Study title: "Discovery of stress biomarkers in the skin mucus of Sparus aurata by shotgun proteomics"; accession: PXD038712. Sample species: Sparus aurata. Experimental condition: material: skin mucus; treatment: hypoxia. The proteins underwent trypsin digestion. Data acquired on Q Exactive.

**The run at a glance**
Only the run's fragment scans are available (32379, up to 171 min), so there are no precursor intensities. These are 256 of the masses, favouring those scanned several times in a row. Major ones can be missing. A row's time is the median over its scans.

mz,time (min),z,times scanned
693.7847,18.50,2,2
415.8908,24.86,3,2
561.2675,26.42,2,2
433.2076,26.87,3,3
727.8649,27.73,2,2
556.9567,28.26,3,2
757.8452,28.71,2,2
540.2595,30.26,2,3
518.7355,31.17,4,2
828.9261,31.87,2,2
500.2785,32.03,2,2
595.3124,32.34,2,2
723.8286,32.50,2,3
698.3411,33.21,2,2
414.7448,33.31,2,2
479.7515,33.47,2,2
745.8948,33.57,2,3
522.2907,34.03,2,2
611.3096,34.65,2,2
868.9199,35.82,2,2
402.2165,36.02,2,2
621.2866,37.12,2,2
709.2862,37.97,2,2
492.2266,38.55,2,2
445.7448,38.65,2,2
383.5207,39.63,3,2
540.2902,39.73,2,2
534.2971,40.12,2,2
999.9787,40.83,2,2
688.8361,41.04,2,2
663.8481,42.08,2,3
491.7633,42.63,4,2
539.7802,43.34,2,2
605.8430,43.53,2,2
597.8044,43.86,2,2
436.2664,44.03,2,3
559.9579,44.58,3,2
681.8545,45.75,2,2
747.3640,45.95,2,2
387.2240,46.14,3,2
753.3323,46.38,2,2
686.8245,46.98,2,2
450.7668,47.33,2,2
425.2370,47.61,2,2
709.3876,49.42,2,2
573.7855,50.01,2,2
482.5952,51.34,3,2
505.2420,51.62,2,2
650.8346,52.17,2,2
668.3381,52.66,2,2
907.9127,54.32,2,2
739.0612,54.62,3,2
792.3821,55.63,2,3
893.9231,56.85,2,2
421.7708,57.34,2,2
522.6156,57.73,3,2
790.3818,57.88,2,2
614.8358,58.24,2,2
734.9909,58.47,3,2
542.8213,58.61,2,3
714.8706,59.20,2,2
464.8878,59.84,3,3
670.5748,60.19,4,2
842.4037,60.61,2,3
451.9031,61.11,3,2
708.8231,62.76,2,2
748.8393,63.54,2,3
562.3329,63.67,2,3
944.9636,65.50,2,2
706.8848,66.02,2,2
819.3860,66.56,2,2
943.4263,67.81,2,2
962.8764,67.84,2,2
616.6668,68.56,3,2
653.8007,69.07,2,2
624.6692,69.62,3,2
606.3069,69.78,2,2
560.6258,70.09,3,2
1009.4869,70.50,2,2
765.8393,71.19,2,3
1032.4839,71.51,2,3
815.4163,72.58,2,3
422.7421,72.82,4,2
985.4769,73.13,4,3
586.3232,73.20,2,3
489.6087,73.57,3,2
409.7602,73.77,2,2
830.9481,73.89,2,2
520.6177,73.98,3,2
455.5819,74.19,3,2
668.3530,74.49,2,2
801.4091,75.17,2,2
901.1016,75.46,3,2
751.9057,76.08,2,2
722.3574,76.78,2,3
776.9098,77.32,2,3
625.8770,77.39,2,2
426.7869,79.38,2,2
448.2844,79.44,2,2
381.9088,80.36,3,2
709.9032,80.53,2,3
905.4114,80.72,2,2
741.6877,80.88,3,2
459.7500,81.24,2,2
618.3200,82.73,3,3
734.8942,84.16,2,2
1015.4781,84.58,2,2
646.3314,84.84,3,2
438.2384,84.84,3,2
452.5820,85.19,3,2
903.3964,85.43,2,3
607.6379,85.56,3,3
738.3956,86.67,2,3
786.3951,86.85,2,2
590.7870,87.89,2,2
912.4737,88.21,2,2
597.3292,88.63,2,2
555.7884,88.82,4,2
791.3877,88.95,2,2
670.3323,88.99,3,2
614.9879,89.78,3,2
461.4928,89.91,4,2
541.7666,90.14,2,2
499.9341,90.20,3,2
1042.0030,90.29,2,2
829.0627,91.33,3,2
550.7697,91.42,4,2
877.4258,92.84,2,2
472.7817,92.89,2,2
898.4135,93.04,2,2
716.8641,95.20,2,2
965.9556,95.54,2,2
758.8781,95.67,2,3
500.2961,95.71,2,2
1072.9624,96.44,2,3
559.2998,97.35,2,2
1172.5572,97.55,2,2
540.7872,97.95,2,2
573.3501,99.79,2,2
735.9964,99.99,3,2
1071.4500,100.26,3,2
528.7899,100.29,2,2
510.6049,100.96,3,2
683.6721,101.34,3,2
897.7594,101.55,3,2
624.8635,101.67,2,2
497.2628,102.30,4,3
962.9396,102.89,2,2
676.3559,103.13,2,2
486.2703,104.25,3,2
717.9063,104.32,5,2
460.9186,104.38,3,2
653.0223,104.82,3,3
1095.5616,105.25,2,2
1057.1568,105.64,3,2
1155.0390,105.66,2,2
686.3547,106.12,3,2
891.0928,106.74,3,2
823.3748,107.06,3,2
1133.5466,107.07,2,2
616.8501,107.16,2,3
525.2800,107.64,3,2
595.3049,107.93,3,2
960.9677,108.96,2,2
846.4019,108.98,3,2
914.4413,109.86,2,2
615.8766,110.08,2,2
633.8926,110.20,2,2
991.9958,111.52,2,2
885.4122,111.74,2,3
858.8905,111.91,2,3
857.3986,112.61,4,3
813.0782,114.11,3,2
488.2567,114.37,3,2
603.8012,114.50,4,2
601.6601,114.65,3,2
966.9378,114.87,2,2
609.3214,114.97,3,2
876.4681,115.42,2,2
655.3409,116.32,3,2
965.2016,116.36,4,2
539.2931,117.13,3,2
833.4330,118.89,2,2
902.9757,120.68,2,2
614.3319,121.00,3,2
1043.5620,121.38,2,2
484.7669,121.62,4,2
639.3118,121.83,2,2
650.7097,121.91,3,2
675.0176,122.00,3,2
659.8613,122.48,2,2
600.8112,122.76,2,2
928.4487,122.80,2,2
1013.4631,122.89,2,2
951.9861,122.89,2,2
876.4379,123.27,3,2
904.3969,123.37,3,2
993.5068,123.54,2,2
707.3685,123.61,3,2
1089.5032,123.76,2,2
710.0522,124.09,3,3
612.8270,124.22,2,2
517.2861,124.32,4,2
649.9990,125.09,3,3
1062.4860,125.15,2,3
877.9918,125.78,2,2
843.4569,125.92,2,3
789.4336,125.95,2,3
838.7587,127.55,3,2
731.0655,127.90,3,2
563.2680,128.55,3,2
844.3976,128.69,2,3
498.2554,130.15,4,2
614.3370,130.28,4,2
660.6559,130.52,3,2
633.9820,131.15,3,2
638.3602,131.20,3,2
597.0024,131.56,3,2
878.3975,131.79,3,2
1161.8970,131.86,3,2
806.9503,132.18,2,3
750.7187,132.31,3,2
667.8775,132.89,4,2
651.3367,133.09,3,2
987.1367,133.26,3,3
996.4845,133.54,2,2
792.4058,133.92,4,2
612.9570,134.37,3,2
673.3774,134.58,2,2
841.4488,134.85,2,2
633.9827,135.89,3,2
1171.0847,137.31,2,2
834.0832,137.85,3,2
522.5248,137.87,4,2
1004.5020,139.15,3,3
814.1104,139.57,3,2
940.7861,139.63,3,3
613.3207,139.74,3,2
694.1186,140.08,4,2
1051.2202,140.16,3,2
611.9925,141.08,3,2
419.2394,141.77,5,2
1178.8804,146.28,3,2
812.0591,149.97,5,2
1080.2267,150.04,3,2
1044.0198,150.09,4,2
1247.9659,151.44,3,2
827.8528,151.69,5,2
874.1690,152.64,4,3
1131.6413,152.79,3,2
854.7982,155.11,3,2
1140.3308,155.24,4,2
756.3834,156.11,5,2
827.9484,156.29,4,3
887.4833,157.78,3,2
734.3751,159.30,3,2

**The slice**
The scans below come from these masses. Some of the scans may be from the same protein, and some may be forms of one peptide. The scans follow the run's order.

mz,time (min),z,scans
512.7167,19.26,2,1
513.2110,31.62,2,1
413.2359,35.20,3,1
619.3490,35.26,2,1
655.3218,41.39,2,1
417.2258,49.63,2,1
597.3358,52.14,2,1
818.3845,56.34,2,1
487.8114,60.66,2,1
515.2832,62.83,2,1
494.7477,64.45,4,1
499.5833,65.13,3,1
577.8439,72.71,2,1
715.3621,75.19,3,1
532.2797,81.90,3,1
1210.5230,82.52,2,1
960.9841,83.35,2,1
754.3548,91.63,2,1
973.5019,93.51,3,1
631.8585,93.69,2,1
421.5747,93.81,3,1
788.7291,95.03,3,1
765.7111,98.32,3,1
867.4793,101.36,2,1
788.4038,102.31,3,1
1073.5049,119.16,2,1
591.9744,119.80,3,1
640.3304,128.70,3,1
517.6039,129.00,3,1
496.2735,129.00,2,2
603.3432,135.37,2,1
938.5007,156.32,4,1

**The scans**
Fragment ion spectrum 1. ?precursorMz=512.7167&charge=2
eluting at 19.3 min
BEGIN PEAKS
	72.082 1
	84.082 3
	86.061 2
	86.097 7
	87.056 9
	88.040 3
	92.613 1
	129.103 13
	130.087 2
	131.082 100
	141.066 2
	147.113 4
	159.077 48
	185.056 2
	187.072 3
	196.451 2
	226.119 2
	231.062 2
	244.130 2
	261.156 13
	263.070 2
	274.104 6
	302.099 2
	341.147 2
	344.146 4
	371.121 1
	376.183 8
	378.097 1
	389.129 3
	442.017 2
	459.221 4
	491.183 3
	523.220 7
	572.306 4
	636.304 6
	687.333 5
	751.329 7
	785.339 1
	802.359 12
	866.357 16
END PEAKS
Fragment ions: 147.113 y1 +K, 261.156 y2 +N, 376.183 y3 +D, 523.220 y4 +M(ox), 636.304 y5 +L, 751.329 y6 +D, 866.357 y7 +D, 159.077 b2 +SA, 274.104 b3 +D, 389.129 b4 +D, 129.103 y1-H2O, 130.087 y1-NH3, 244.130 y2-NH3, 459.221 y4-CH4SO, 572.306 y5-CH4SO, 687.333 y6-CH4SO, 802.359 y7-CH4SO, 141.066 b2-H2O, 371.121 b4-H2O, 131.082 a2, 187.072 int AD, 231.062 int DD, 263.070 int M(ox)D, 302.099 int ADD, 344.146 int DDL, 491.183 int DDLM(ox), 84.082 Imm-K-NH3, 86.097 Imm-L/I, 87.056 Imm-N, 88.040 Imm-D
Peptide: SADDLM(ox)DNK
Conf.: 99%
Protein: Nuclear GTPase SLIP-GC-like (LOC115575308, A0A671XYZ7)

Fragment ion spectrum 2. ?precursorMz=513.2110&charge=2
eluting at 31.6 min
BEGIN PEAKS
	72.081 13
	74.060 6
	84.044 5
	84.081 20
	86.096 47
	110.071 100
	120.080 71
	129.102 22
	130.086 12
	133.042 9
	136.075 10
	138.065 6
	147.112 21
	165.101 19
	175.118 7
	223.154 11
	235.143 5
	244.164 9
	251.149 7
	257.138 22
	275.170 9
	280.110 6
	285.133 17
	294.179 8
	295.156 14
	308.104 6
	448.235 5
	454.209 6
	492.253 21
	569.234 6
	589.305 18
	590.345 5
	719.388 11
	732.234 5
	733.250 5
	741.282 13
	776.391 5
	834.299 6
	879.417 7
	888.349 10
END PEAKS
Fragment ions: 147.112 y1 +K, 294.179 y2 +F, 454.209 y3 +C(cam), 569.234 y4 +D, 741.282 y6 +GD, 888.349 y7 +F, 285.133 b2 +HF, 732.234 b6, 129.102 y1-H2O, 130.086 y1-NH3, 257.138 a2, 84.081 Imm-K-NH3, 110.071 Imm-H, 120.080 Imm-F, 133.042 Imm-C(cam)
Peptide: HFGDDC(cam)FK
Conf.: 99%
Protein: Nuclear GTPase SLIP-GC-like (LOC115575308, A0A671XYZ7)
Further peaks fit a co-eluting peptide: FC(cam)ETTIGAK, 2+, precursor 513.75. Ions: 275.170 y3, 308.104 b2, 590.345 y6, 719.388 y7, 879.417 y8

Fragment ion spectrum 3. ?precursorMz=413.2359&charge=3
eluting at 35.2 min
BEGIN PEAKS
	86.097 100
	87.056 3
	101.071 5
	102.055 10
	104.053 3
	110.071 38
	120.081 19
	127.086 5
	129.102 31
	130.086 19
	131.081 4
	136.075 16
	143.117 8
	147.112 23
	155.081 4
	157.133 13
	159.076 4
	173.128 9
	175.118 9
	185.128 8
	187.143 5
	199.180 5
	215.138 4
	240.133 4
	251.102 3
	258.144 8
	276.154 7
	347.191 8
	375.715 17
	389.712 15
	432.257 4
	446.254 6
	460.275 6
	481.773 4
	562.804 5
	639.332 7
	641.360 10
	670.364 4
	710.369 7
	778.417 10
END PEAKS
Fragment ions: 147.112 y1 +K, 276.154 y2 +E, 347.191 y3 +A, 460.275 y4 +L, 562.804 y9++, 641.360 b5, 778.417 b6 +H, 389.712 b6++, 446.254 b7++ +L, 481.773 b8++ +A, 129.102 y1-H2O, 130.086 y1-NH3, 258.144 y2-H2O, 215.138 a2, 157.133 int LA-CO, 185.128 int LA, 86.097 Imm-L/I, 102.055 Imm-E, 110.071 Imm-H
Peptide: LERLEHLAEK
Conf.: 99%
Protein: Actinin alpha 4 (ACTN4, A0A671WKF9)

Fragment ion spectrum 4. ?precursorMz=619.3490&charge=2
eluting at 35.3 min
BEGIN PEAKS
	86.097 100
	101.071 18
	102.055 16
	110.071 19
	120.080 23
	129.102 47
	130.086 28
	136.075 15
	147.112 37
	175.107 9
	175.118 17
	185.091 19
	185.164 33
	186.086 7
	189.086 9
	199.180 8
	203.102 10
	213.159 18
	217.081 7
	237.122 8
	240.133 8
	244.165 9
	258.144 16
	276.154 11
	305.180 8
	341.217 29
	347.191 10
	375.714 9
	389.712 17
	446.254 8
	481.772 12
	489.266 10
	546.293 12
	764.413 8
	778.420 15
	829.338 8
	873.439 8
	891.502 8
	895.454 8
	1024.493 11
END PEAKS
The same neutral mass as scan 3, in a different charge state and at about the same time. Recurring here: that scan's b6, b6++, b7++, b8++, y1, y2 and y3.
Fragment ions: 147.112 y1 +K, 276.154 y2 +E, 347.191 y3 +A, 778.420 b6, 389.712 b6++, 891.502 b7 +L, 446.254 b7++, 481.772 b8++ +A, 546.293 b9++ +E, 129.102 y1-H2O, 130.086 y1-NH3, 258.144 y2-H2O, 86.097 Imm-L/I, 102.055 Imm-E, 110.071 Imm-H
Peptide: LERLEHLAEK
Conf.: 90%
Protein: Actinin alpha 4 (ACTN4, A0A671WKF9)

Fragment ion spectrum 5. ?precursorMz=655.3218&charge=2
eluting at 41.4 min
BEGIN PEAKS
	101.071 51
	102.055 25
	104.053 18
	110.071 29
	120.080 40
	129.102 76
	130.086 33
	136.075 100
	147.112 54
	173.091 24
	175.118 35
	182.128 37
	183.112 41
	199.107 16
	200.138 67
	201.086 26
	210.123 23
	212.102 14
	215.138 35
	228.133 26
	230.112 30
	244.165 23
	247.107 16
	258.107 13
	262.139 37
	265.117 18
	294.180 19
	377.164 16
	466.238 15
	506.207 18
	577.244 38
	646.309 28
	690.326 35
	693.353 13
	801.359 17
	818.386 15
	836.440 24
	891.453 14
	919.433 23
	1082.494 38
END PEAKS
Fragment ions: 147.112 y1 +K, 262.139 y2 +D, 377.164 y3 +D, 506.207 y4 +E, 577.244 y5 +A, 690.326 y6 +L, 818.386 y7 +Q, 919.433 y8 +T, 1082.494 y9 +Y, 228.133 b2 +QV, 129.102 y1-H2O, 130.086 y1-NH3, 801.359 y7-NH3, 210.123 b2-H2O, 101.071 a1, 200.138 a2, 646.309 precursor-H2O++, 173.091 int AE-CO, 201.086 int AE, 212.102 int TQ-H2O, 230.112 int TQ, 247.107 int YT-H2O, 265.117 int YT, 102.055 Imm-E, 136.075 Imm-Y
Peptide: QVYTQLAEDDK
Conf.: 90%
Protein: Transcription factor A, mitochondrial (TFAM, A0A671V6N4)

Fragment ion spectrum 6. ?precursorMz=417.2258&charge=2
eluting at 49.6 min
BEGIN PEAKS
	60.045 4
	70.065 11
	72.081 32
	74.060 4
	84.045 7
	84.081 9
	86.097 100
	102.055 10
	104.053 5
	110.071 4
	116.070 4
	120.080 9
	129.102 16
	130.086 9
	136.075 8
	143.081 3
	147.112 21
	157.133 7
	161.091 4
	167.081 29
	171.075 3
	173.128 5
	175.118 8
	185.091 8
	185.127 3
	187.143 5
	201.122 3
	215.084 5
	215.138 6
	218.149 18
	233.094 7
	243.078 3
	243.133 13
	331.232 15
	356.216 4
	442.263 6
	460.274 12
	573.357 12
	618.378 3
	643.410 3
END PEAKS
Fragment ions: 147.112 y1 +K, 218.149 y2 +A, 331.232 y3 +L, 460.274 y4 +E, 573.357 y5 +L, 129.102 y1-H2O, 130.086 y1-NH3, 201.122 y2-NH3, 442.263 y4-H2O, 243.078 b2-H2O, 102.055 a1, 233.094 a2, 157.133 int LA-CO, 185.127 int LA, 215.138 int LE-CO, 243.133 int LE, 356.216 int LEL, 84.045 Imm-E-H2O, 84.081 Imm-K-NH3, 86.097 Imm-L/I, 104.053 Imm-M
Peptide: EMLELAK
Conf.: 95%
Protein: 26S proteasome non-ATPase regulatory subunit 14 (PSMD14, A0A671XQ07)

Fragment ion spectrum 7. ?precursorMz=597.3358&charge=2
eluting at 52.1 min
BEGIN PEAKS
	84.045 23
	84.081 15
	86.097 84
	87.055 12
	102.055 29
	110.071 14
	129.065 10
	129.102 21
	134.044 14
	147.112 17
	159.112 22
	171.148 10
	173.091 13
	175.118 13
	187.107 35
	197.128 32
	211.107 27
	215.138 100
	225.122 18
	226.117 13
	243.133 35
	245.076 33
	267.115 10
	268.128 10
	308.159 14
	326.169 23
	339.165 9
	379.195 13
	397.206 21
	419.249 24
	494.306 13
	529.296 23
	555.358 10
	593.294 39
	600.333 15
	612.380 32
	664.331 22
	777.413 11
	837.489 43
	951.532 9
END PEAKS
Fragment ions: 175.118 y1 +R, 555.358 y5, 612.380 y6 +G, 837.489 y8 +PQ, 419.249 y8++, 951.532 y9 +N, 243.133 b2 +EI, 225.122 b2-H2O, 339.165 b3-H2O, 102.055 a1, 215.138 a2, 226.117 int PQ, 84.045 Imm-E-H2O, 86.097 Imm-L/I, 87.055 Imm-N
Peptide: EINPQGPIAVR
Conf.: 99%
Protein: AU RNA binding protein/enoyl-CoA hydratase (AUH, A0A671Y2S1)

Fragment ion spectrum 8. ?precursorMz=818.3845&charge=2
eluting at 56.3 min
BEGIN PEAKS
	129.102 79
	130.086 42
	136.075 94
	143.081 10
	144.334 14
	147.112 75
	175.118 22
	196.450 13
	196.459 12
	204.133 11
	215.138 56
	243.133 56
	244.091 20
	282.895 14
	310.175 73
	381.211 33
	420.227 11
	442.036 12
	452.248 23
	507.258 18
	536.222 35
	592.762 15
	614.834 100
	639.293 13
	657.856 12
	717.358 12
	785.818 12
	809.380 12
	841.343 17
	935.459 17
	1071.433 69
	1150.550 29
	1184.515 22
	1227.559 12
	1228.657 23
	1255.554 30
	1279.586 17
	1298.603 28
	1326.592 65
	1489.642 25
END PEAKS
Fragment ions: 147.112 y1 +K, 310.175 y2 +Y, 381.211 y3 +A, 452.248 y4 +A, 841.343 b6, 1071.433 b8 +TE, 536.222 b8++, 1184.515 b9 +I, 592.762 b9++, 1255.554 b10 +A, 1326.592 b11 +A, 1489.642 b12 +Y, 129.102 y1-H2O, 130.086 y1-NH3, 1227.559 a10, 1298.603 a11, 809.380 precursor-H2O++, 143.081 int AA, 136.075 Imm-Y
Peptide: YNRDYETEIAAYK
Conf.: 99%
Protein: Eukaryotic translation initiation factor 3 subunit C (EIF3C, A0A671YKL5)
Further peaks fit a co-eluting peptide: EIIEGSASQNVSC(cam)LK, 2+, precursor 817.91. Ions: 243.133 b2, 420.227 y3, 507.258 y4, 935.459 y8, 1150.550 y11, 1279.586 y12

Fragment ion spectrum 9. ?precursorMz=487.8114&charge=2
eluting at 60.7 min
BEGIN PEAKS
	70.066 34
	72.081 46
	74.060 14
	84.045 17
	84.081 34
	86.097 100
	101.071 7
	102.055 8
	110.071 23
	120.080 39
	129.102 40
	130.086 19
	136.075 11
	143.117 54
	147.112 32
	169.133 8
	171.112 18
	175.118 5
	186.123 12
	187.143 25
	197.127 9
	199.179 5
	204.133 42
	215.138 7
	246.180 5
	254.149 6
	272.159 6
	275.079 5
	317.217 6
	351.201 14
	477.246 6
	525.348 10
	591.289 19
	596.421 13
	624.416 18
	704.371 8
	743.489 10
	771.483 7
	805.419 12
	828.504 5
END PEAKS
Fragment ions: 147.112 y1 +K, 204.133 y2 +G, 351.201 y3 +F, 254.149 y5++ +GV, 525.348 b5, 624.416 b6 +V, 771.483 b7 +F, 828.504 b8 +G, 129.102 y1-H2O, 130.086 y1-NH3, 186.123 y2-H2O, 596.421 a6, 743.489 a7, 72.081 Imm-V, 84.081 Imm-K-NH3, 86.097 Imm-L/I, 120.080 Imm-F
Peptide: RVLVGVFGK
Conf.: 99%
Protein: Nuclear GTPase SLIP-GC-like (LOC115575308, A0A671XYZ7)

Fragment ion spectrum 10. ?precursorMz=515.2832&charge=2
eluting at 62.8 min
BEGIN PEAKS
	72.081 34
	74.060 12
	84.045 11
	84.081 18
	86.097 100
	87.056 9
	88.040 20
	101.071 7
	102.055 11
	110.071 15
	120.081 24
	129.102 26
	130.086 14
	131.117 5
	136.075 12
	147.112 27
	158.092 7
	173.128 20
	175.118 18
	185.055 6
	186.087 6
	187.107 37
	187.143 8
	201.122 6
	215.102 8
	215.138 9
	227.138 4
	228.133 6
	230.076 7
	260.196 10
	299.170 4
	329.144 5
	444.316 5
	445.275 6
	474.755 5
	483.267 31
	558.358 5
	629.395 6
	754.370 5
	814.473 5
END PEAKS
Fragment ions: 147.112 y1 +K, 260.196 y2 +I, 444.316 y4 +AL, 230.076 b2 +DN, 129.102 y1-H2O, 130.086 y1-NH3, 88.040 a1, 299.170 int NLA, 84.045 Imm-E-H2O, 84.081 Imm-K-NH3, 86.097 Imm-L/I, 87.056 Imm-N, 102.055 Imm-E
Peptide: DNENLALIK
Conf.: 99%
Protein: Protein MIX23 (MIX23, A0A671W716)

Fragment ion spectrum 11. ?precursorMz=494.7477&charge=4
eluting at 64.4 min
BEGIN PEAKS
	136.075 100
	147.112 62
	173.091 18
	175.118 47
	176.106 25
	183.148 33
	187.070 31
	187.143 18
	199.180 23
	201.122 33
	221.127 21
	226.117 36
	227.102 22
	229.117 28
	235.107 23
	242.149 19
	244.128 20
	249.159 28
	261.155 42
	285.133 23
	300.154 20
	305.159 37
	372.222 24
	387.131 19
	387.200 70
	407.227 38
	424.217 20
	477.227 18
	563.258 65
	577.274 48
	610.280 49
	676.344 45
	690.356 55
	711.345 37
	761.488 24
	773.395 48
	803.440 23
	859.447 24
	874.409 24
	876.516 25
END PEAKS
Fragment ions: 147.112 y1 +K, 261.155 y2 +N, 424.217 y3 +Y, 610.280 y5 +DA, 242.149 b2 +IQ, 244.128 y2-NH3, 300.154 int LDA, 387.131 int PEC(cam), 136.075 Imm-Y
Peptide: IQFHNVKPEC(cam)LDAYNK
Conf.: 90%
Protein: Nipsnap homolog 2 (NIPSNAP2, A0A671WWA7)

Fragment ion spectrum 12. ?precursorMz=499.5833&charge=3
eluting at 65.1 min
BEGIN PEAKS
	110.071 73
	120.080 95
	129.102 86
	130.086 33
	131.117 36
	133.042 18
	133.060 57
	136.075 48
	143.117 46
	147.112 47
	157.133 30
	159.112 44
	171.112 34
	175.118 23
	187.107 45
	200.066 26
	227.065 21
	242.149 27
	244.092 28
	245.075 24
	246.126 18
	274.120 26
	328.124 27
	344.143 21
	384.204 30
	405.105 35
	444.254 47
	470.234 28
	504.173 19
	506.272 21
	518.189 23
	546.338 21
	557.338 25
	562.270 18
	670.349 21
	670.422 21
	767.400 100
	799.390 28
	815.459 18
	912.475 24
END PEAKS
Fragment ions: 147.112 y1 +K, 470.234 y4 +HAD, 670.349 y6 +SI, 767.400 y7 +P, 384.204 y7++, 274.120 b2 +LC(cam), 518.189 b4 +ED, 129.102 y1-H2O, 130.086 y1-NH3, 246.126 a2, 344.143 int EDV, 405.105 int C(cam)ED, 504.173 int C(cam)EDV, 506.272 int PSIHA, 110.071 Imm-H, 133.042 Imm-C(cam)
Peptide: LC(cam)EDVLPSIHADK
Conf.: 99%
Protein: Nipsnap homolog 2 (NIPSNAP2, A0A671WWA7)

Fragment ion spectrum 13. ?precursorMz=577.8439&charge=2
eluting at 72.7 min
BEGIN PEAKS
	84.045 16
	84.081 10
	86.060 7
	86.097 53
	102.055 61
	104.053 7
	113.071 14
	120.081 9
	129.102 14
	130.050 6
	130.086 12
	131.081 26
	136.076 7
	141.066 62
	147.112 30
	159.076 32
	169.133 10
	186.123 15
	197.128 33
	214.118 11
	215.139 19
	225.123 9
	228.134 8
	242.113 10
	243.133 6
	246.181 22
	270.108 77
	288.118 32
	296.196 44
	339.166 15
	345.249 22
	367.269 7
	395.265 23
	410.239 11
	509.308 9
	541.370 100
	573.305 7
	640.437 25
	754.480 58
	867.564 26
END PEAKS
Fragment ions: 147.112 y1 +K, 246.181 y2 +V, 345.249 y3 +V, 541.370 y5 +PV, 640.437 y6 +V, 754.480 y7 +N, 867.564 y8 +I, 159.076 b2 +GT, 288.118 b3 +E, 129.102 y1-H2O, 130.086 y1-NH3, 141.066 b2-H2O, 270.108 b3-H2O, 131.081 a2, 169.133 int VP-CO, 186.123 int NV-CO, 197.128 int VP, 214.118 int NV, 215.139 int EI-CO, 225.123 int EI-H2O, 228.134 int IN, 243.133 int EI, 296.196 int VPV, 395.265 int VPVV, 410.239 int NVPV, 84.045 Imm-E-H2O, 84.081 Imm-K-NH3, 86.097 Imm-L/I, 102.055 Imm-E
Peptide: GTEINVPVVVK
Conf.: 99%
Protein: Eukaryotic translation initiation factor 3 subunit C (EIF3C, A0A671YKL5)

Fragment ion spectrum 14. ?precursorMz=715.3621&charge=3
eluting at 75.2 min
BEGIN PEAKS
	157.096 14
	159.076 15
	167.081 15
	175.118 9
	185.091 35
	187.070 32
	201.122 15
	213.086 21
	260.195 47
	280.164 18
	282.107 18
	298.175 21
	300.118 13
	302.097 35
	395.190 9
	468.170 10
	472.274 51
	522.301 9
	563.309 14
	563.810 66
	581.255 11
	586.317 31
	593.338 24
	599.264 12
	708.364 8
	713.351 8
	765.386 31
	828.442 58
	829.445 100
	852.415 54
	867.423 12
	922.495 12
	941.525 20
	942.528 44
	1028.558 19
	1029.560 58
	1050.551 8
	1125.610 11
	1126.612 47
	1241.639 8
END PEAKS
Fragment ions: 175.118 y1 +R, 522.301 y4 +AYL, 593.338 y5 +A, 708.364 y6 +D, 765.386 y7 +G, 852.415 y8 +S, 922.495 b9, 1050.551 b10 +Q
Peptide: LGLVSHSVEQNQSGDAAYLR
Conf.: 90%
Protein: AU RNA binding protein/enoyl-CoA hydratase (AUH, A0A671Y2S1)
Further peaks fit a co-eluting peptide: ADDPSLLENPDIK, 2+, precursor 713.86. Ions: 187.070 b2, 260.195 y2, 302.097 b3, 472.274 y4, 586.317 y5, 599.264 b6, 828.442 y7, 941.525 y8, 1028.558 y9, 1125.610 y10

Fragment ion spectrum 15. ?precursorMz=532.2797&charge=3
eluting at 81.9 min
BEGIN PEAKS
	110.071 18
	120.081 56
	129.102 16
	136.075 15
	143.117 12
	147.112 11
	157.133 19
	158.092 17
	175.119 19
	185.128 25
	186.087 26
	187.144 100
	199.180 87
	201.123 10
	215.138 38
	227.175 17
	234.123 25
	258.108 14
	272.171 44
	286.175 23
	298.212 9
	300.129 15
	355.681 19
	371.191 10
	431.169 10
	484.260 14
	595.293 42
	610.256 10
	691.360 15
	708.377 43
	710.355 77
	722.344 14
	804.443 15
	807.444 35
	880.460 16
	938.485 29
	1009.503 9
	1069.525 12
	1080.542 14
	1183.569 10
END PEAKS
Fragment ions: 175.119 y1 +R, 272.171 y2 +P, 595.293 y5 +GHE, 708.377 y6 +L, 807.444 y7 +V, 938.485 y8 +M, 1069.525 y9 +M, 1183.569 y10 +N, 227.175 b2 +LI, 158.092 y1-NH3, 199.180 a2, 300.129 int NAN, 431.169 int NANM, 110.071 Imm-H
Peptide: LINANMMVLGHEPR
Conf.: 99%
Protein: 26S proteasome non-ATPase regulatory subunit 14 (PSMD14, A0A671XQ07)
Further peaks fit a co-eluting peptide: TIAIIAEGIPEAHTR, 3+, precursor 531.30. Ions: 215.138 b2, 286.175 b3, 484.260 y4, 710.355 y6, 880.460 y8, 1009.503 y9, 1080.542 y10

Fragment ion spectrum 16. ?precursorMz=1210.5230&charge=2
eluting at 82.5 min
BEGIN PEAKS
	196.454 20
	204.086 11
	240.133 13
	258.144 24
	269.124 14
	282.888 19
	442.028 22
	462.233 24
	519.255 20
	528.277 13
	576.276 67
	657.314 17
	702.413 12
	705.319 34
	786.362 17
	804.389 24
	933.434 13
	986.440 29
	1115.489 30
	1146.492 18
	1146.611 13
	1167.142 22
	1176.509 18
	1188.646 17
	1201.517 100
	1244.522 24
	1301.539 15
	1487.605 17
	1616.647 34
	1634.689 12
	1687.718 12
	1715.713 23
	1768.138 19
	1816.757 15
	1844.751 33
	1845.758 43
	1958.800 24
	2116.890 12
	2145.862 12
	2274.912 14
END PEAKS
Fragment ions: 462.233 y3 +WEK, 519.255 y4 +G, 576.276 y5 +G, 705.319 y6 +E, 804.389 y7 +V, 933.434 y8 +E, 1176.509 y11 +GGE, 1634.689 y15, 528.277 b4, 657.314 b5 +E, 786.362 b6 +E, 986.440 b8 +AE, 1115.489 b9 +E, 1244.522 b10 +E, 1301.539 b11 +G, 1487.605 b13 +GE, 1616.647 b14 +E, 1715.713 b15 +V, 1844.751 b16 +E, 1958.800 b18 +GG, 258.144 y2-H2O, 2116.890 y19-H2O, 269.124 b2-NH3, 1687.718 a15, 1816.757 a16, 1201.517 precursor-H2O++, 1845.758 b16 isotope
Peptide: ERLEEEAEEEGGEEVEGGWEK
Conf.: 99%
Protein: Eukaryotic translation initiation factor 3 subunit C (EIF3C, A0A671YKL5)

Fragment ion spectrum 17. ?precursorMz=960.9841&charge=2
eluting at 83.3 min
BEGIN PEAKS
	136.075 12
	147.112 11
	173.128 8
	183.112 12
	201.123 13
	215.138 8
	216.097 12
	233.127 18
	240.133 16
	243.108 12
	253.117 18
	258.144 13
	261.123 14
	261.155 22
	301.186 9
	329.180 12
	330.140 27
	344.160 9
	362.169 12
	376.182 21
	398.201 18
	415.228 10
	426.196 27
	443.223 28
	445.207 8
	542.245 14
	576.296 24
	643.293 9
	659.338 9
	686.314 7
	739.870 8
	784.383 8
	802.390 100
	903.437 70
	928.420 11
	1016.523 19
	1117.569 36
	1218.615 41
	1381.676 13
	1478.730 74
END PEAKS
Fragment ions: 147.112 y1 +K, 261.155 y2 +N, 376.182 y3 +D, 576.296 y5 +SI, 802.390 y7 +PE, 903.437 y8 +T, 1016.523 y9 +I, 1117.569 y10 +T, 1218.615 y11 +T, 1381.676 y12 +Y, 1478.730 y13 +P, 739.870 y13++, 201.123 b2 +LS, 258.144 b3 +G, 329.180 b4 +A, 443.223 b5 +N, 784.383 y7-H2O, 183.112 b2-H2O, 240.133 b3-H2O, 426.196 b5-NH3, 686.314 b7-NH3, 173.128 a2, 301.186 a4, 415.228 a5, 215.138 int TI, 216.097 int SGA, 233.127 int PY-CO, 243.108 int GAN, 261.123 int PY, 330.140 int SGAN, 344.160 int PYT-H2O, 362.169 int PYT, 542.245 int PESID, 136.075 Imm-Y
Peptide: LSGANPYTTITPESIDNK
Conf.: 99%
Protein: Actinin alpha 4 (ACTN4, A0A671WKF9)

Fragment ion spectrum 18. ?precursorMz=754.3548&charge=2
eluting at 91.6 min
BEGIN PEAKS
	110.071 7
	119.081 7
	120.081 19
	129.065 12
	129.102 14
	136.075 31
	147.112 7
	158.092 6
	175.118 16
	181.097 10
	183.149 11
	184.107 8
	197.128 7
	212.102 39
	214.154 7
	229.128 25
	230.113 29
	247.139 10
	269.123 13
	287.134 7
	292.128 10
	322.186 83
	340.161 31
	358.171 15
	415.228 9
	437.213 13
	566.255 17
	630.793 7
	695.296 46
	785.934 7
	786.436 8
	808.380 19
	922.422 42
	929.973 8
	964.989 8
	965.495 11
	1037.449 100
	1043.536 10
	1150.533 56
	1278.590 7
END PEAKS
Fragment ions: 175.118 y1 +R, 322.186 y2 +F, 437.213 y3 +D, 566.255 y4 +E, 695.296 y5 +E, 808.380 y6 +I, 922.422 y7 +N, 1037.449 y8 +D, 1150.533 y9 +I, 1278.590 y10 +Q, 129.065 b2 +AG, 230.113 b3 +T, 358.171 b4 +Q, 158.092 y1-NH3, 630.793 y10-H2O++, 212.102 b3-H2O, 340.161 b4-H2O, 269.123 int GTQ-H2O, 287.134 int GTQ, 120.081 Imm-F
Peptide: AGTQIDNIEEDFR
Conf.: 99%
Protein: Actinin alpha 4 (ACTN4, A0A671WKF9)

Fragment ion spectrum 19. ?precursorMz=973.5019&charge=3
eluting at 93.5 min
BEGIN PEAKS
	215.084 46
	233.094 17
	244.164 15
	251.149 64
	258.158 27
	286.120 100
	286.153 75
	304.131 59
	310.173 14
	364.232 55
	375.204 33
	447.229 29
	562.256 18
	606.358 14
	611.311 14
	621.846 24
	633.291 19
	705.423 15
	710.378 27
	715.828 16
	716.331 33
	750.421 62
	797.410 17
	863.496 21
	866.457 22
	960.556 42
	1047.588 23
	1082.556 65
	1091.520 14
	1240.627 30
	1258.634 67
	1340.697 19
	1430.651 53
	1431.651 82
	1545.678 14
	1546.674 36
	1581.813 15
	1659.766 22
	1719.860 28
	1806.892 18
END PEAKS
Fragment ions: 750.421 y6, 863.496 y7 +L, 960.556 y8 +P, 1047.588 y9 +S, 1719.860 y16, 1806.892 y17 +S, 1258.634 y24++, 233.094 b2 +MT, 304.131 b3 +A, 215.084 b2-H2O, 286.120 b3-H2O, 611.311 int PSLGQQ
Peptide: MTAVPSLGQQVSPSSSDAQSPLPLQQHK
Conf.: 90%
Protein: Ubiquitin associated protein 2-like (UBAP2L, A0A671VQJ6)
Further peaks fit a co-eluting peptide: LHIIEVGTPPTGNQPFPK, 2+, precursor 973.03. Ions: 244.164 y2, 251.149 b2, 364.232 b3, 606.358 b5, 705.423 b6, 1082.556 y10, 1240.627 y12, 1581.813 y15

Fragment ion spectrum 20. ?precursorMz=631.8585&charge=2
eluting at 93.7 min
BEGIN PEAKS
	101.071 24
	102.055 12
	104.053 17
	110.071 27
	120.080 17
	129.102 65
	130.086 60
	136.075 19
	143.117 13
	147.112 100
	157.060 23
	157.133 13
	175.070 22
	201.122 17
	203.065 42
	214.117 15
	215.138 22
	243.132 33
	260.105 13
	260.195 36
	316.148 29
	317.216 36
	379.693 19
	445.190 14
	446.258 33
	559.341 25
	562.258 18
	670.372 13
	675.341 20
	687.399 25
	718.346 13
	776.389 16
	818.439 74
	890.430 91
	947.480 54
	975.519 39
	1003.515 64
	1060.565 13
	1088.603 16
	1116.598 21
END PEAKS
Fragment ions: 147.112 y1 +K, 260.195 y2 +I, 562.258 b4, 675.341 b5 +L, 776.389 b6 +T, 890.430 b7 +N, 1003.515 b8 +L, 1116.598 b9 +I, 129.102 y1-H2O, 130.086 y1-NH3, 379.693 b6-H2O++, 975.519 a8, 1088.603 a9, 102.055 Imm-E, 120.080 Imm-F
Peptide: RFEELTNLIK
Conf.: 99%
Protein: Eukaryotic translation initiation factor 3 subunit C (EIF3C, A0A671YKL5)
Further peaks fit a co-eluting peptide: SDLEMQIEGLK, 2+, precursor 631.82. Ions: 203.065 b2, 316.148 b3, 317.216 y3, 445.190 b4, 446.258 y4, 559.341 y5, 687.399 y6, 818.439 y7, 947.480 y8, 1060.565 y9

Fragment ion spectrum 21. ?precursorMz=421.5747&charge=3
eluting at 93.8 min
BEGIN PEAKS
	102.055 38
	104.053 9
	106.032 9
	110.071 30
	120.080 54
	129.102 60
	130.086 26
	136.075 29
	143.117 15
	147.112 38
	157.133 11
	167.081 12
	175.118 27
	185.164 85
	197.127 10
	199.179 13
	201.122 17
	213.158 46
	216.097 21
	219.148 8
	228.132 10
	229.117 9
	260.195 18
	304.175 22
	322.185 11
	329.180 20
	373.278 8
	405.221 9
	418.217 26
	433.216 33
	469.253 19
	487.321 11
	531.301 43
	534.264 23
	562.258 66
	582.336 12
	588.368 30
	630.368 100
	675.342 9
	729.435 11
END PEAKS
Same neutral mass as scan 20, at another charge and at about the same time. Recurring here: scan 20's b4, b5, y1 and y2.
Fragment ions: 147.112 y1 +K, 260.195 y2 +I, 373.278 y3 +L, 487.321 y4 +N, 588.368 y5 +T, 304.175 b2 +RF, 433.216 b3 +E, 562.258 b4 +E, 675.342 b5 +L, 129.102 y1-H2O, 130.086 y1-NH3, 405.221 a3, 534.264 a4, 329.180 int LTN, 102.055 Imm-E, 120.080 Imm-F
Peptide: RFEELTNLIK
Conf.: 99%
Protein: Eukaryotic translation initiation factor 3 subunit C (EIF3C, A0A671YKL5)

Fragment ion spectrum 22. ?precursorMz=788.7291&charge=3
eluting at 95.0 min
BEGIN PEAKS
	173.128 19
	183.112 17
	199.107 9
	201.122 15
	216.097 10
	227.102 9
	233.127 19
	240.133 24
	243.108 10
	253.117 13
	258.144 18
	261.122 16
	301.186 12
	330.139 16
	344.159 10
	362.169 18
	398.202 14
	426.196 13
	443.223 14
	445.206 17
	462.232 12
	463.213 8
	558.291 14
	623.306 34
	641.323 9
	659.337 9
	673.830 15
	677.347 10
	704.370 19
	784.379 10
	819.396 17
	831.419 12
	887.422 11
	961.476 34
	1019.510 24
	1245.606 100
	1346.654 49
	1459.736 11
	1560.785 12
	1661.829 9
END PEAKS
Against scan 17, the neutral mass is about 443.21 Da heavier. The peaks in common include scan 17's b2, b3 and b5. Shifted by that mass: that scan's y2 to 704.370 (y5 here), y3 to 819.396 (y6 here), y5 to 1019.510 (y8 here), y7 to 1245.606 (y10 here), y8 to 1346.654 (y11 here).
Fragment ions: 462.232 y3 +WEK, 704.370 y5 +NK, 819.396 y6 +D, 1019.510 y8 +SI, 1245.606 y10 +PE, 623.306 y10++, 1346.654 y11 +T, 673.830 y11++, 1459.736 y12 +I, 1560.785 y13 +T, 1661.829 y14 +T, 831.419 y14++, 961.476 y16++ +PY, 201.122 b2 +LS, 258.144 b3 +G, 443.223 b5 +AN, 445.206 y3-NH3, 183.112 b2-H2O, 240.133 b3-H2O, 426.196 b5-NH3, 887.422 b9-H2O, 173.128 a2, 199.107 int TP, 216.097 int SGA, 227.102 int PE, 233.127 int PY-CO, 243.108 int GAN, 261.122 int PY, 330.139 int SGAN, 344.159 int PYT-H2O, 362.169 int PYT, 463.213 int PYTT, 677.347 int PYTTIT
Peptide: LSGANPYTTITPESIDNKWEK
Conf.: 99%
Protein: Actinin alpha 4 (ACTN4, A0A671WKF9)

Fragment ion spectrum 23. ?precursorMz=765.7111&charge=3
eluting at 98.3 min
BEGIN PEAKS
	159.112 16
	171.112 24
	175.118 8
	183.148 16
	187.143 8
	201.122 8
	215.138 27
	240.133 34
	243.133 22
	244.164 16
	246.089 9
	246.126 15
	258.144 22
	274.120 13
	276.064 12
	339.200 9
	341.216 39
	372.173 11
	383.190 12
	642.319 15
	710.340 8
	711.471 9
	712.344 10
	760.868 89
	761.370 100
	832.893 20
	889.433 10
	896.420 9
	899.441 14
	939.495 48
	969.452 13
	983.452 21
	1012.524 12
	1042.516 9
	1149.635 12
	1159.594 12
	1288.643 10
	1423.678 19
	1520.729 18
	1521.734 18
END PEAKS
Fragment ions: nothing assigned
Peptide: no peptide assigned

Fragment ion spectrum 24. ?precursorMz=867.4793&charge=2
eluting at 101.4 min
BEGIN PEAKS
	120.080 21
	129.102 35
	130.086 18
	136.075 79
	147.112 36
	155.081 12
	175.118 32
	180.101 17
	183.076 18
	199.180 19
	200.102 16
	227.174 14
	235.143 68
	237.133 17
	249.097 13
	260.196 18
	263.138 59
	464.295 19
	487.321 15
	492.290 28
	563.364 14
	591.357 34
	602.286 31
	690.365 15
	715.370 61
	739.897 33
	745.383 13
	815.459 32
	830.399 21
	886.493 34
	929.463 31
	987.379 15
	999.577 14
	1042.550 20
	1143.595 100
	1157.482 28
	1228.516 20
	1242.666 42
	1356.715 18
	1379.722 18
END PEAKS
Fragment ions: 175.118 y1 +R, 602.286 y6, 715.370 y7 +L, 830.399 y8 +D, 929.463 y9 +V, 1042.550 y10 +I, 1143.595 y11 +T, 1242.666 y12 +V, 1379.722 y13 +H, 690.365 y13++, 227.174 b2 +LL, 492.290 b4 +QH, 591.357 b5 +V, 745.383 y14-H2O++, 199.180 a2, 464.295 a4, 563.364 a5, 155.081 int PG, 237.133 int HV
Peptide: LLQHVTIVDLPGTGDR
Conf.: 80%
Next best: LLQHVTLVDLPGTGDR [15%]
Protein: Nuclear GTPase SLIP-GC-like (LOC115575308, A0A671XYZ7)

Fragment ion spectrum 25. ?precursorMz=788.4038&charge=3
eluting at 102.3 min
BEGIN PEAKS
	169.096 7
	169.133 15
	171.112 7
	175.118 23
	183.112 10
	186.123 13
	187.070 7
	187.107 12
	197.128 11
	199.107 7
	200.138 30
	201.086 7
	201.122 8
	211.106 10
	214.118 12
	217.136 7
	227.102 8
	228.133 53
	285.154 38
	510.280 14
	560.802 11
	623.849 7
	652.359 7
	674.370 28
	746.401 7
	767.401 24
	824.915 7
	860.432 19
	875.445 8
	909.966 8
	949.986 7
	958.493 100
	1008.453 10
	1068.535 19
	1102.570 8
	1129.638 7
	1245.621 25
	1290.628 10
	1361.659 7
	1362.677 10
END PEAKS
Fragment ions: 175.118 y1 +R, 623.849 y11++, 674.370 y12++ +T, 767.401 y14++ +AD, 824.915 y15++ +D, 860.432 y16++ +A, 909.966 y17++ +V, 958.493 y18++ +P, 1068.535 y20++ +GY, 228.133 b2 +NL, 285.154 b3 +G, 949.986 y18-NH3++, 211.106 b2-NH3, 200.138 a2, 169.133 int PV-CO, 171.112 int LG, 183.112 int LS-H2O, 187.070 int AD, 197.128 int PV, 199.107 int TP, 201.122 int LS
Peptide: NLGYPVADADTPSAYLSSRPIR
Conf.: 90%
Protein: XPG N-terminal domain-containing protein (LOC115566983, A0A671WHP6)

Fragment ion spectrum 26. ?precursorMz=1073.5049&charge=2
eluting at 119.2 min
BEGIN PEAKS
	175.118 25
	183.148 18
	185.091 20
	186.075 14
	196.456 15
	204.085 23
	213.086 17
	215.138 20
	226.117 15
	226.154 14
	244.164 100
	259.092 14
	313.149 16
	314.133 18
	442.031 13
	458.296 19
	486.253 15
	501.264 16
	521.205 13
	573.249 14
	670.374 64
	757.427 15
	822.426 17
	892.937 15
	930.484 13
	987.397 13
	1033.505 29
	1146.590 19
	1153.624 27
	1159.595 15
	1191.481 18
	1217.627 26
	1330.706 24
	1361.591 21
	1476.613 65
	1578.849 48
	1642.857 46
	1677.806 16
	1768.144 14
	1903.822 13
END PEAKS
Fragment ions: 244.164 y2 +PK, 458.296 y4 +TL, 670.374 y6 +PD, 1159.595 y11, 521.205 b4, 987.397 b8, 1191.481 b10 +GF, 1361.591 b12 +AV, 1476.613 b13 +D, 226.154 y2-H2O, 314.133 int PDT
Peptide: C(pyrocam)YITSQNHGFAVDPDTLPK
Conf.: 35%
Protein: Multifunctional protein CAD (CAD, A0A671UB43), if the peptide is right

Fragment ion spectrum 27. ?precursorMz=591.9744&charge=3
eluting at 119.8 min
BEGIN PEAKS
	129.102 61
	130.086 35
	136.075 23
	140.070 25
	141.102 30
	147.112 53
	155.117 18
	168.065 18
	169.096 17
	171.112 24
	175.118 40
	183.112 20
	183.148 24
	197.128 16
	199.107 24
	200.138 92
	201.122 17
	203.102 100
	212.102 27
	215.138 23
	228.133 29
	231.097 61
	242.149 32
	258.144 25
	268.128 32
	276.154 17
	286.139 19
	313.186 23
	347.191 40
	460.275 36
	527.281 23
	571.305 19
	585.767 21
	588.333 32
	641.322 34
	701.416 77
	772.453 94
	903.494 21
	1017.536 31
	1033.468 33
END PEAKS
Fragment ions: 147.112 y1 +K, 276.154 y2 +E, 347.191 y3 +A, 460.275 y4 +L, 588.333 y5 +Q, 701.416 y6 +L, 772.453 y7 +A, 903.494 y8 +M, 1017.536 y9 +N, 231.097 b2 +TE, 129.102 y1-H2O, 130.086 y1-NH3, 258.144 y2-H2O, 571.305 y5-NH3, 203.102 a2, 171.112 int PT-CO, 183.112 int SL-H2O, 199.107 int PT, 201.122 int SL, 242.149 int LQ, 268.128 int PTS-H2O, 286.139 int PTS, 313.186 int ALQ, 527.281 int PTSLQ, 641.322 int PTSLQN
Peptide: TEPTSLQNMALQLAEK
Conf.: 99%
Protein: Eukaryotic translation initiation factor 3 subunit C (EIF3C, A0A671YKL5)

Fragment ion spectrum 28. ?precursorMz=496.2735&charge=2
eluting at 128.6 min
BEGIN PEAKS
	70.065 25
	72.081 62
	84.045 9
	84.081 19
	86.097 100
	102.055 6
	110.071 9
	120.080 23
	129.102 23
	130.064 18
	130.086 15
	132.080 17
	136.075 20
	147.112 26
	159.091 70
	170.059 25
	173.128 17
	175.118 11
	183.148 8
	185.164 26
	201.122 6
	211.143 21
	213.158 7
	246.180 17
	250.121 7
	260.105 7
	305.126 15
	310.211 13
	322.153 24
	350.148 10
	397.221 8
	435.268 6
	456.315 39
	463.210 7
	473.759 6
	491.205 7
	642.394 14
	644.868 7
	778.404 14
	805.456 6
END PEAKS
Fragment ions: 147.112 y1 +K, 246.180 y2 +V, 456.315 y4 +PL, 642.394 y5 +W, 805.456 y6 +Y, 350.148 b2 +WY, 129.102 y1-H2O, 130.086 y1-NH3, 322.153 a2, 183.148 int PL-CO, 185.164 int LV-CO, 211.143 int PL, 213.158 int LV, 310.211 int PLV, 397.221 int WPL, 70.065 Imm-P, 72.081 Imm-V, 84.081 Imm-K-NH3, 86.097 Imm-L/I, 136.075 Imm-Y, 159.091 Imm-W
Peptide: WYWPLVK
Conf.: 99%
Protein: Nuclear GTPase SLIP-GC-like (LOC115575308, A0A671XYZ7)

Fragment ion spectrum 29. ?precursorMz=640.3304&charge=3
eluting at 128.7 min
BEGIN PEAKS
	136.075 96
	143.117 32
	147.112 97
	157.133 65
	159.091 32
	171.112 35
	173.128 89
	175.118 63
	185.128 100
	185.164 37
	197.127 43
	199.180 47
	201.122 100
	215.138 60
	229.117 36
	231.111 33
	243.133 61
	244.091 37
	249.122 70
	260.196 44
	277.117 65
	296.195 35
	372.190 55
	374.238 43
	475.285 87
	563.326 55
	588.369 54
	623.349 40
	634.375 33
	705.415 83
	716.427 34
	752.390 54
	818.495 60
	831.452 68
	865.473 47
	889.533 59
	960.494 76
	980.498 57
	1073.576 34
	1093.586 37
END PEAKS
Fragment ions: 147.112 y1 +K, 260.196 y2 +L, 374.238 y3 +N, 475.285 y4 +T, 588.369 y5 +L, 716.427 y6 +Q, 831.452 y7 +D, 960.494 y8 +E, 1073.576 y9 +L, 201.122 b2 +IS, 296.195 b3-H2O, 173.128 a2
Peptide: ISIEMNGTLEDQLTNLK
Conf.: 99%
Protein: Actinin alpha 4 (ACTN4, A0A671WKF9)

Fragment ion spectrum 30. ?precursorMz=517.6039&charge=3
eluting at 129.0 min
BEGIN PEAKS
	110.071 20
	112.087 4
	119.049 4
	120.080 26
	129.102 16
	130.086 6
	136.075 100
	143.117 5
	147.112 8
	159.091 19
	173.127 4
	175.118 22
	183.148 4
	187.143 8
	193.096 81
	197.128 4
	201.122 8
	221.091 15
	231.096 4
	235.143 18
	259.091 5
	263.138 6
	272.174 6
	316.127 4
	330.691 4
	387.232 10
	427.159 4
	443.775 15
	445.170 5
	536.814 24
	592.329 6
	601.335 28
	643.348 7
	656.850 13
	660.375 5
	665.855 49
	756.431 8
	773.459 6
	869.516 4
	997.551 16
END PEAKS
Fragment ions: 175.118 y1 +R, 660.375 y5, 330.691 y5++, 773.459 y6 +L, 387.232 y6++, 443.775 y7++ +I, 536.814 y8++ +W, 601.335 y9++ +E, 665.855 y10++ +E, 221.091 b2 +GY, 643.348 y5-NH3, 756.431 y6-NH3, 869.516 y7-NH3, 592.329 y9-H2O++, 656.850 y10-H2O++, 193.096 a2, 173.127 int LS-CO, 201.122 int LS, 231.096 int EE-CO, 259.091 int EE, 316.127 int EW, 427.159 int EEW-H2O, 445.170 int EEW, 112.087 Imm-R-NH3, 136.075 Imm-Y, 159.091 Imm-W
Peptide: GYEEWILSEIRR
Conf.: 99%
Protein: Actinin alpha 4 (ACTN4, A0A671WKF9)

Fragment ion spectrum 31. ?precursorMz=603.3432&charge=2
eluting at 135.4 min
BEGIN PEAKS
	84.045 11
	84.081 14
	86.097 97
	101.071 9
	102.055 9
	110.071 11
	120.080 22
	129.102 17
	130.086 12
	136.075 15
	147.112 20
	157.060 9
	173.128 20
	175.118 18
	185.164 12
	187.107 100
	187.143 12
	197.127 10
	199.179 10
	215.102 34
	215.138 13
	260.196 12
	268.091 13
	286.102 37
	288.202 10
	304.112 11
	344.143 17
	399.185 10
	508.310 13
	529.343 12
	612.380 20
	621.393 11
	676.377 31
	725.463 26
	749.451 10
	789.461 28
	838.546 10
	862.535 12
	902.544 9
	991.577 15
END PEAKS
Fragment ions: 147.112 y1 +K, 260.196 y2 +L, 508.310 y4 +TF, 621.393 y5 +L, 749.451 y6 +Q, 862.535 y7 +L, 991.577 y8 +E, 215.102 b2 +DV, 344.143 b3 +E, 129.102 y1-H2O, 130.086 y1-NH3, 187.107 a2, 187.143 int LT-CO, 197.127 int LT-H2O, 215.138 int LT, 84.045 Imm-E-H2O, 84.081 Imm-K-NH3, 86.097 Imm-L/I, 101.071 Imm-Q, 102.055 Imm-E, 120.080 Imm-F
Peptide: DVELQLTFLK
Conf.: 99%
Protein: a variant or close relative of Nuclear GTPase SLIP-GC-like (LOC115575308, A0A671XYZ7)

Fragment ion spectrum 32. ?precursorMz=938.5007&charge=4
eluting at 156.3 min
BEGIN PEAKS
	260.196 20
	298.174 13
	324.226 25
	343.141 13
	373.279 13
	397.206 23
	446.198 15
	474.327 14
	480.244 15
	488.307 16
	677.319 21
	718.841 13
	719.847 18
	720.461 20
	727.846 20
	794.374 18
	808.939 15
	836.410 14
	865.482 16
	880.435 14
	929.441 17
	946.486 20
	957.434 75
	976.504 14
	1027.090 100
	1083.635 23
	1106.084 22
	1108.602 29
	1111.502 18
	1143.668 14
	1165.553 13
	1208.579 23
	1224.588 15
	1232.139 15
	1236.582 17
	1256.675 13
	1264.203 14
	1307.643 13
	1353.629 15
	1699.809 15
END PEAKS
Fragment ions: 260.196 y2 +IK, 373.279 y3 +I, 488.307 y4 +D, 1143.668 y10, 808.939 y15++, 865.482 y16++ +L, 1027.090 y19++ +PLL, 1083.635 y20++ +L, 1264.203 y23++ +ETM, 446.198 b4, 794.374 b8, 957.434 b9 +Y, 1111.502 b11 +PG, 1224.588 b12 +L, 1353.629 b13 +E, 677.319 b13++, 727.846 b14++ +T, 718.841 b14-H2O++, 929.441 a9, 324.226 int LPL, 397.206 int PGLE
Peptide: SSDRPPPGYPGLETMLPLLLTAVSDGRLTLDDIIK
Conf.: 90%
Protein: Multifunctional protein CAD (CAD, A0A671UB43)

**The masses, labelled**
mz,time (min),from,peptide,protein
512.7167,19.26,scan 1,SADDLM(ox)DNK,Nuclear GTPase SLIP-GC-like (A0A671XYZ7)
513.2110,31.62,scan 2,HFGDDC(cam)FK,Nuclear GTPase SLIP-GC-like (A0A671XYZ7)
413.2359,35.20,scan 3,LERLEHLAEK,ACTN4
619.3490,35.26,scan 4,LERLEHLAEK,ACTN4
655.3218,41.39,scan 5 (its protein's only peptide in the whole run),QVYTQLAEDDK,TFAM (rests on one peptide)
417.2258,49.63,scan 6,EMLELAK,PSMD14
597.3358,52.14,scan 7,EINPQGPIAVR,AUH
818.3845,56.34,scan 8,YNRDYETEIAAYK,EIF3C
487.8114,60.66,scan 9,RVLVGVFGK,Nuclear GTPase SLIP-GC-like (A0A671XYZ7)
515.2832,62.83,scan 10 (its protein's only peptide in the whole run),DNENLALIK,MIX23 (rests on one peptide)
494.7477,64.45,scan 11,IQFHNVKPEC(cam)LDAYNK,NIPSNAP2
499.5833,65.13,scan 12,LC(cam)EDVLPSIHADK,NIPSNAP2
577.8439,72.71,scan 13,GTEINVPVVVK,EIF3C
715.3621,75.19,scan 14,LGLVSHSVEQNQSGDAAYLR,AUH
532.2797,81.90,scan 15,LINANMMVLGHEPR,PSMD14
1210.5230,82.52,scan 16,ERLEEEAEEEGGEEVEGGWEK,EIF3C
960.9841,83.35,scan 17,LSGANPYTTITPESIDNK,ACTN4
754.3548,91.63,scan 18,AGTQIDNIEEDFR,ACTN4
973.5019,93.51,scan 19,MTAVPSLGQQVSPSSSDAQSPLPLQQHK,UBAP2L
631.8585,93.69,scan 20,RFEELTNLIK,EIF3C
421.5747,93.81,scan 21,RFEELTNLIK,EIF3C
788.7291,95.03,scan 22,LSGANPYTTITPESIDNKWEK,ACTN4
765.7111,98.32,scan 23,unassigned,-
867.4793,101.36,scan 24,LLQHVTIVDLPGTGDR (I or L uncertain),Nuclear GTPase SLIP-GC-like (A0A671XYZ7)
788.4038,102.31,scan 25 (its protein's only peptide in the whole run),NLGYPVADADTPSAYLSSRPIR,XPG N-terminal domain-containing protein (A0A671WHP6) (rests on one peptide)
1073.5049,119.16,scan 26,C(pyrocam)YITSQNHGFAVDPDTLPK (only a guess),"CAD, if the peptide is right"
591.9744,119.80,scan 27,TEPTSLQNMALQLAEK,EIF3C
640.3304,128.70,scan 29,ISIEMNGTLEDQLTNLK,ACTN4
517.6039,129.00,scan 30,GYEEWILSEIRR,ACTN4
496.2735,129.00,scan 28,WYWPLVK,Nuclear GTPase SLIP-GC-like (A0A671XYZ7)
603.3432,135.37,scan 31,DVELQLTFLK,a variant or close relative of Nuclear GTPase SLIP-GC-like (A0A671XYZ7)
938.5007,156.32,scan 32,SSDRPPPGYPGLETMLPLLLTAVSDGRLTLDDIIK,CAD

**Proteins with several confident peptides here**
- Scans 1, 2, 9, 24, 28 and 31: 6 peptides of Nuclear GTPase SLIP-GC-like (LOC115575308, A0A671XYZ7) or of its close relatives.
- Scans 3, 4, 17, 18, 22, 29 and 30: 6 peptides of Actinin alpha 4 (ACTN4, A0A671WKF9). These scans cover residues 35-47, 364-385, 573-593 and 643-659 of its 814 residues.
- Scans 6 and 15: 2 peptides of 26S proteasome non-ATPase regulatory subunit 14 (PSMD14, A0A671XQ07). These scans cover residues 162-175 and 247-253 of its 317 residues.
- Scans 7 and 14: 2 peptides of AU RNA binding protein/enoyl-CoA hydratase (AUH, A0A671Y2S1). These scans cover residues 241-260 and 267-277 of its 329 residues.
- Scans 8, 13, 16, 20, 21 and 27: 5 peptides of Eukaryotic translation initiation factor 3 subunit C (EIF3C, A0A671YKL5). These scans cover residues 55-64, 147-159, 284-304, 320-330 and 845-860 of its 941 residues.
- Scans 11 and 12: 2 peptides of Nipsnap homolog 2 (NIPSNAP2, A0A671WWA7). These scans cover residues 79-107 of its 289 residues.